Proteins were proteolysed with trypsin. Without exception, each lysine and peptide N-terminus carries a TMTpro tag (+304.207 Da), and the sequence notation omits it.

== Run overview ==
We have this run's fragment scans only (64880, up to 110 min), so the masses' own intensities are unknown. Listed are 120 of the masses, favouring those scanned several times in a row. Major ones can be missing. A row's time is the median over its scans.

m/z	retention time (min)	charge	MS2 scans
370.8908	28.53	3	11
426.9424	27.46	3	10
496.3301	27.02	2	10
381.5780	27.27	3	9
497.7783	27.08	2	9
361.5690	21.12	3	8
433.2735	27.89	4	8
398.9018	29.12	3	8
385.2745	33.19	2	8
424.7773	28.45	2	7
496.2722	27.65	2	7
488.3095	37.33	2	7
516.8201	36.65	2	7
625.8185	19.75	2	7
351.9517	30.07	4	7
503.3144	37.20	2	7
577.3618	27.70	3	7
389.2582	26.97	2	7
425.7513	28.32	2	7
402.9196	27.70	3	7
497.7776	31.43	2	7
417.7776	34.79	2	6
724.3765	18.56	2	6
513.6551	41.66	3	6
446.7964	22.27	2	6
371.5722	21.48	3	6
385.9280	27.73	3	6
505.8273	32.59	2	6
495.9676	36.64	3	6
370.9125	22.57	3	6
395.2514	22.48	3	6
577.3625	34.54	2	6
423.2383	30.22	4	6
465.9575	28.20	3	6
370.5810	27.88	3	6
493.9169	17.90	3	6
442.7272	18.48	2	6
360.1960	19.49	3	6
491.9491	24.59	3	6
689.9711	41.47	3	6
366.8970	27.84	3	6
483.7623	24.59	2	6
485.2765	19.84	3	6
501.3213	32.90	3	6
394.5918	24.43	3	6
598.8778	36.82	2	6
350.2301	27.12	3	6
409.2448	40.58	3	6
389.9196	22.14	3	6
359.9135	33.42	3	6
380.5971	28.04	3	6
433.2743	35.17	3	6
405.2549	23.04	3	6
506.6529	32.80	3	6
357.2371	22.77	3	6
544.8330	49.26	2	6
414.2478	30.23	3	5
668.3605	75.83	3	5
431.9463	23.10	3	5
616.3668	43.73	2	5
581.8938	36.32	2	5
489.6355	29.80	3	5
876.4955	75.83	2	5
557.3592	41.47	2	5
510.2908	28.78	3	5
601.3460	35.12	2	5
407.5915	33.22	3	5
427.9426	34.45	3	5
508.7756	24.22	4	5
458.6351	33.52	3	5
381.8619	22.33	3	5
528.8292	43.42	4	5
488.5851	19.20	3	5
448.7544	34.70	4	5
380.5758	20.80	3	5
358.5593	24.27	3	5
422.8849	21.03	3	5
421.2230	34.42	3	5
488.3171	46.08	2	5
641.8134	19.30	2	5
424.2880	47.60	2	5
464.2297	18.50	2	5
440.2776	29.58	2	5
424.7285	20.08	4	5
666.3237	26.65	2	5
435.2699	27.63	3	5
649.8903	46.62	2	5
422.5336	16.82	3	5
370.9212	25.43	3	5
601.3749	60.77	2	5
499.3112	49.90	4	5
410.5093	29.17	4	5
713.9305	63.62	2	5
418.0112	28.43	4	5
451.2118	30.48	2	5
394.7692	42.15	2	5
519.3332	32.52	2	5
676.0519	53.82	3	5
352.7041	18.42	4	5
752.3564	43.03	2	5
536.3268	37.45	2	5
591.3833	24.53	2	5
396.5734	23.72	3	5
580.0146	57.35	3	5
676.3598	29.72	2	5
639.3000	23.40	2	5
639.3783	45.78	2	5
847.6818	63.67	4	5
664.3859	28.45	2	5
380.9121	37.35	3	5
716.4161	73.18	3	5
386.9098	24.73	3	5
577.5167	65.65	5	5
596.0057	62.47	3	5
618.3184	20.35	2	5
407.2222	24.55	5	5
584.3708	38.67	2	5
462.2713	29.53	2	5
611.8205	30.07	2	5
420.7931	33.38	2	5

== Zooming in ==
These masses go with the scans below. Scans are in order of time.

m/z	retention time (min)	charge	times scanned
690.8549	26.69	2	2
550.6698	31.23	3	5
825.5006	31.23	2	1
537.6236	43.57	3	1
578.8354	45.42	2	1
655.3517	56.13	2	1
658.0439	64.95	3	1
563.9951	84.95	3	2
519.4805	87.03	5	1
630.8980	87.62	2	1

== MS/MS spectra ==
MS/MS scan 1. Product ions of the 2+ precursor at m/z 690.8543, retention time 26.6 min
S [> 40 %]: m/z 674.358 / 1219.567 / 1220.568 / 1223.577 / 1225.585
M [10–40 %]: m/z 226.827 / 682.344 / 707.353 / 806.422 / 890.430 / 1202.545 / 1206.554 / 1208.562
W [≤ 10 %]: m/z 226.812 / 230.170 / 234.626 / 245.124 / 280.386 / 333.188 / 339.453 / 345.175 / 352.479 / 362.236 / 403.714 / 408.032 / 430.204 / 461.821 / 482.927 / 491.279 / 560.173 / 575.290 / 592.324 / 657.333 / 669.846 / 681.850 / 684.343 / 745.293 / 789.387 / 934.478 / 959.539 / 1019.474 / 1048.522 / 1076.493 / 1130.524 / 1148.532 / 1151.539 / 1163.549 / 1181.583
Candidates:
  GETDVQNASR [almost certain]
Assignments:
333.19	y3 +ASR
575.29	y5 +QN
674.36	y6 +V
789.39	y7 +D
890.43	y8 +T
1019.47	y9 +E
362.24	b1 +G
491.28	b2 +E
592.32	b3 +T
707.35	b4 +D
806.42	b5 +V
934.48	b6 +Q
1048.52	b7 +N
245.12	y2-NH3
430.20	y4-NH3
657.33	y6-NH3
681.85	prec-H2O 2+
682.34	prec-NH3 2+

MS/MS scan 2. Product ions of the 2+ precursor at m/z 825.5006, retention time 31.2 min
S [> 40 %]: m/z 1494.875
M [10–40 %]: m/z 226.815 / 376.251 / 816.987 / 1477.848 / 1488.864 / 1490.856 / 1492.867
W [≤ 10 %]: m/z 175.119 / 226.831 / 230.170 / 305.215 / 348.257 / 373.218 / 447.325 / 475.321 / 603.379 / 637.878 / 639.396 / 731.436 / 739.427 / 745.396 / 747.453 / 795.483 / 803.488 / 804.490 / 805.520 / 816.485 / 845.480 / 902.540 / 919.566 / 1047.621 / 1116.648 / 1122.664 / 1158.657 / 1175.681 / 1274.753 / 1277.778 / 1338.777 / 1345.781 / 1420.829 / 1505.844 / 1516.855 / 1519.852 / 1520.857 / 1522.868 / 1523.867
Candidates:
  AVQQNKPTR [almost certain]
Assignments:
175.12	y1 +R
373.22	y3 +PT
805.52	y4 +K
919.57	y5 +N
1047.62	y6 +Q
1175.68	y7 +Q
1274.75	y8 +V
637.88	y8 2+
376.25	b1 +A
475.32	b2 +V
603.38	b3 +Q
731.44	b4 +Q
845.48	b5 +N
1277.78	b6 +K
639.40	b6 2+
902.54	y5-NH3
1158.66	y7-NH3
348.26	a1
447.33	a2
816.99	prec-NH3 2+
305.22	cleaved tag

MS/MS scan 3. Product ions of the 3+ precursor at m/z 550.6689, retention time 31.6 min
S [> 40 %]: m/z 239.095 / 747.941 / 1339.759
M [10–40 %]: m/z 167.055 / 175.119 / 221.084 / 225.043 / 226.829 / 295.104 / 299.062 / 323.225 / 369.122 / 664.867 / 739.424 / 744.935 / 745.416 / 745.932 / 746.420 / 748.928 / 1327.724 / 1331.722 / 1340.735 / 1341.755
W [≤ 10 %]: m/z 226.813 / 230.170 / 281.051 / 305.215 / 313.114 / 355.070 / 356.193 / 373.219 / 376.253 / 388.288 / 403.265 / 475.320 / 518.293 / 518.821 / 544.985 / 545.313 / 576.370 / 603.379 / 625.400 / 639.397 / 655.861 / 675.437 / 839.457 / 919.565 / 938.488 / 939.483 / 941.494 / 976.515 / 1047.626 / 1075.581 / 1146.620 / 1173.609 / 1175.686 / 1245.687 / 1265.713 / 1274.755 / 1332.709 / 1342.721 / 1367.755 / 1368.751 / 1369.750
The same neutral mass as scan 2, in a different charge state and at about the same time. The peaks in common include scan 2's b3, b6 2+, y1, y3, y5, y6, y7 and y8.
Candidates:
  AVQQNKPTR [highly likely]
Assignments:
175.12	y1 +R
373.22	y3 +PT
403.27	y4 2+ +K
919.57	y5 +N
1047.63	y6 +Q
1175.69	y7 +Q
1274.76	y8 +V
376.25	b1 +A
475.32	b2 +V
603.38	b3 +Q
639.40	b6 2+ +QNK
356.19	y3-NH3
305.22	cleaved tag

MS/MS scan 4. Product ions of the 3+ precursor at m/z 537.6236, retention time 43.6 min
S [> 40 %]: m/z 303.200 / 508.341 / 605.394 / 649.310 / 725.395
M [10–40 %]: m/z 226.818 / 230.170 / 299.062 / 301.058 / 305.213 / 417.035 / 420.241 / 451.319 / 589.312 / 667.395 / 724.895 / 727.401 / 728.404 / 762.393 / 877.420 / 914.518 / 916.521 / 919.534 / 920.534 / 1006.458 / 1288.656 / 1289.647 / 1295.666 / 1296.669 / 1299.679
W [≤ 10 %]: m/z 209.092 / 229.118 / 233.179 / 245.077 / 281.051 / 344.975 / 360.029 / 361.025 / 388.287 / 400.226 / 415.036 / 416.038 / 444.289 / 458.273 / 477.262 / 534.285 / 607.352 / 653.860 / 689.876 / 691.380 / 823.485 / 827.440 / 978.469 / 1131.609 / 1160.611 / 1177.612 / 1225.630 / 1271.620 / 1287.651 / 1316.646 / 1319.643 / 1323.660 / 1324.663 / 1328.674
Candidates:
  N[Deamidated]GGDIDEPGK [almost certain]
Assignments:
451.32	y1 +K
508.34	y2 +G
605.39	y3 +P
303.20	y3 2+
420.24	b1 +N[Deamidated]
477.26	b2 +G
534.29	b3 +G
649.31	b4 +D
762.39	b5 +I
877.42	b6 +D
1006.46	b7 +E
978.47	a7
229.12	internal DI
245.08	internal DE
305.21	cleaved tag

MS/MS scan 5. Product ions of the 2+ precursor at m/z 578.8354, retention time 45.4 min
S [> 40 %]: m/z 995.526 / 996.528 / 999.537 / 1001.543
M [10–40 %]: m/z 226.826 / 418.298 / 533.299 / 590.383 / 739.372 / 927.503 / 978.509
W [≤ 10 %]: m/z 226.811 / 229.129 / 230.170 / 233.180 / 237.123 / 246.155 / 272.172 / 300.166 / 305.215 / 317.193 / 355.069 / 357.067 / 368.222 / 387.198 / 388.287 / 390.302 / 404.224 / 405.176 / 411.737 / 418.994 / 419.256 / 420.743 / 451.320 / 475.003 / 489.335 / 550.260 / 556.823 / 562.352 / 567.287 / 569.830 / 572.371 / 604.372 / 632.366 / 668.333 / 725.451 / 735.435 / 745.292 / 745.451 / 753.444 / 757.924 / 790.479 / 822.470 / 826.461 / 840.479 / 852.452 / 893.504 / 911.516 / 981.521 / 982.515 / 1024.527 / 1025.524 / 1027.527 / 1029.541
Candidates:
  LATYSAAR [almost certain]
Assignments:
246.16	y2 +AR
317.19	y3 +A
404.22	y4 +S
567.29	y5 +Y
668.33	y6 +T
739.37	y7 +A
418.30	b1 +L
489.34	b2 +A
590.38	b3 +T
753.44	b4 +Y
840.48	b5 +S
911.52	b6 +A
229.13	y2-NH3
300.17	y3-NH3
387.20	y4-NH3
550.26	y5-NH3
572.37	b3-H2O
735.44	b4-H2O
822.47	b5-H2O
893.50	b6-H2O
390.30	a1
725.45	a4
569.83	prec-H2O 2+
305.22	cleaved tag

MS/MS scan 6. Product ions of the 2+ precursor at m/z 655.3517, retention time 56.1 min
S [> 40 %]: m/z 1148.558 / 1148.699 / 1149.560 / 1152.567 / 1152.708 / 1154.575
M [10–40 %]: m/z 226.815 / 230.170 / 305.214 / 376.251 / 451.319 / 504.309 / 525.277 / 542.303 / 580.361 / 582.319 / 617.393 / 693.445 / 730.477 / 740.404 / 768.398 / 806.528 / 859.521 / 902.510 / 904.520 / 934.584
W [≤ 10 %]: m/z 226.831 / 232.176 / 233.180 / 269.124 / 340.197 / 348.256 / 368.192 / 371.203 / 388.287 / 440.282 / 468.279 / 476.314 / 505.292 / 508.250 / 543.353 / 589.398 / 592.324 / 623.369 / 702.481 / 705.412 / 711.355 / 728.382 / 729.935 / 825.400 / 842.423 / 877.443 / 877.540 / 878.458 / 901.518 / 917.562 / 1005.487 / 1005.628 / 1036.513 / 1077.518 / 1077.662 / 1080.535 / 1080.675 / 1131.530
Candidates:
  YNWPGNVR [highly likely]
Assignments:
542.30	y5
728.38	y6 +W
842.42	y7 +N
468.28	b1 +Y
582.32	b2 +N
768.40	b3 +W
1036.51	b6 +PGN
371.20	y3-NH3
525.28	y5-NH3
711.36	y6-NH3
825.40	y7-NH3
440.28	a1
740.40	a3
305.21	cleaved tag

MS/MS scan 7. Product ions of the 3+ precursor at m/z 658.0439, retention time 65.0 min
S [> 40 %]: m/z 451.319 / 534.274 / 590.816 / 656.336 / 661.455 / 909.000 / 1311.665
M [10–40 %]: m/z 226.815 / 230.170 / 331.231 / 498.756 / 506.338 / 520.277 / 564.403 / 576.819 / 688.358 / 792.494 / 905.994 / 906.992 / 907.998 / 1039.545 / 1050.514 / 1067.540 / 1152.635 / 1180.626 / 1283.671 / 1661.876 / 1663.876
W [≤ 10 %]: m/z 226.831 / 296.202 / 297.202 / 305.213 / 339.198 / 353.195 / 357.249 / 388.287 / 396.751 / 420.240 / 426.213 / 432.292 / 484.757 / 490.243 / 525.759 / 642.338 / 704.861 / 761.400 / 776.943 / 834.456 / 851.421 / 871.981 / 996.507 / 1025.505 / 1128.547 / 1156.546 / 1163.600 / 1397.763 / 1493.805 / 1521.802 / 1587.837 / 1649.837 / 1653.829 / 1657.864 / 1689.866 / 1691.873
Candidates:
  DREYQAIMPLK [almost certain]
Assignments:
451.32	y1 +K
564.40	y2 +L
661.46	y3 +P
331.23	y3 2+
792.49	y4 +M
396.75	y4 2+
776.94	y10 2+
420.24	b1 +D
353.20	b3 2+ +RE
996.51	b5 +YQ
498.76	b5 2+
1067.54	b6 +A
534.27	b6 2+
1180.63	b7 +I
590.82	b7 2+
1311.67	b8 +M
656.34	b8 2+
704.86	b9 2+ +P
1521.80	b10 +L
761.40	b10 2+
688.36	b3-NH3
851.42	b4-NH3
426.21	b4-NH3 2+
490.24	b5-NH3 2+
1050.51	b6-NH3
525.76	b6-NH3 2+
1163.60	b7-NH3
1039.55	a6
1152.64	a7
1283.67	a8
1493.81	a10
305.21	cleaved tag

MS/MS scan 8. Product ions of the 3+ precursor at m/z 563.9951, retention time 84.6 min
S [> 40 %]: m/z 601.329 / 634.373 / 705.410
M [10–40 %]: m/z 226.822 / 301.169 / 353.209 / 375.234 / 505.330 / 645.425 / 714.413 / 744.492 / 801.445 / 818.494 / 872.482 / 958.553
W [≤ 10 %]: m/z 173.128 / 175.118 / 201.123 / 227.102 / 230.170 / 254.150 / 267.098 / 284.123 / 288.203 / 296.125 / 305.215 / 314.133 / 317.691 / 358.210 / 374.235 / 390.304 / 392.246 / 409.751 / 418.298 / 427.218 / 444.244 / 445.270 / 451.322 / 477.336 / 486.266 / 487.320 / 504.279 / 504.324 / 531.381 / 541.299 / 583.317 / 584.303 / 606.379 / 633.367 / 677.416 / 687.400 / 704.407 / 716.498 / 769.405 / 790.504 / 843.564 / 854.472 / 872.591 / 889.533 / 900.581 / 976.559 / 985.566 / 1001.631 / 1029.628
Candidates:
  SIEALASLPESLR [almost certain]
Assignments:
175.12	y1 +R
288.20	y2 +L
375.23	y3 +S
504.28	y4 +E
601.33	y5 +P
301.17	y5 2+
714.41	y6 +L
801.45	y7 +S
872.48	y8 +A
985.57	y9 +L
392.25	b1 +S
505.33	b2 +I
634.37	b3 +E
705.41	b4 +A
818.49	b5 +L
889.53	b6 +A
976.56	b7 +S
358.21	y3-NH3
486.27	y4-H2O
583.32	y5-H2O
584.30	y5-NH3
854.47	y8-H2O
487.32	b2-H2O
687.40	b4-H2O
958.55	b7-H2O
477.34	a2
606.38	a3
677.42	a4
790.50	a5
173.13	internal SL-CO
201.12	internal SL
227.10	internal PE
296.13	internal PES-H2O
314.13	internal PES
427.22	internal SLPE
305.22	cleaved tag

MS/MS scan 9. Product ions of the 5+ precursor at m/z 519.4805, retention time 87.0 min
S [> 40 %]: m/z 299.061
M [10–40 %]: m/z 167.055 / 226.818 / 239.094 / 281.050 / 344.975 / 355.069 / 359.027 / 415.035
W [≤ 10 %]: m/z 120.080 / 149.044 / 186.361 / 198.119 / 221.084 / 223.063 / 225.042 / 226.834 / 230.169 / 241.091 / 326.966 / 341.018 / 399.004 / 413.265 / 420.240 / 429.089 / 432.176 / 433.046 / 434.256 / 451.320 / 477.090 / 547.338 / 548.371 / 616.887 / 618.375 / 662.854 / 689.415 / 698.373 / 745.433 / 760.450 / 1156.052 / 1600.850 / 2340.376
Candidates:
  ELAAFSQFASDLDDATRK [highly likely]
Assignments:
451.32	y1 +K
662.85	y9 2+
698.37	y10 2+ +A
434.26	b1 +E
547.34	b2 +L
618.38	b3 +A
689.42	b4 +A
120.08	immonium F

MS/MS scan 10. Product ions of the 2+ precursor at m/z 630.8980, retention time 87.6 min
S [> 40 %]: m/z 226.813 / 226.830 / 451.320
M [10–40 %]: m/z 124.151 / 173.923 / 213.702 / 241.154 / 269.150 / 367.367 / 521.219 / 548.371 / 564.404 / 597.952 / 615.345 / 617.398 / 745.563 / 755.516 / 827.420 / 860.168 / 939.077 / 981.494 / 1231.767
Candidates: no peptide assigned

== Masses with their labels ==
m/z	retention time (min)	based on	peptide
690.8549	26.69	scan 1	GETDVQNASR
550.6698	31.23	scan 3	AVQQNKPTR
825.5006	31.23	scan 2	AVQQNKPTR
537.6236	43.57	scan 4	N[Deamidated]GGDIDEPGK
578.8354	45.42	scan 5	LATYSAAR
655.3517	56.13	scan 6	YNWPGNVR
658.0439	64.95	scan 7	DREYQAIMPLK
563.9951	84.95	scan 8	SIEALASLPESLR
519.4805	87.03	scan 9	ELAAFSQFASDLDDATRK
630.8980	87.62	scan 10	unknown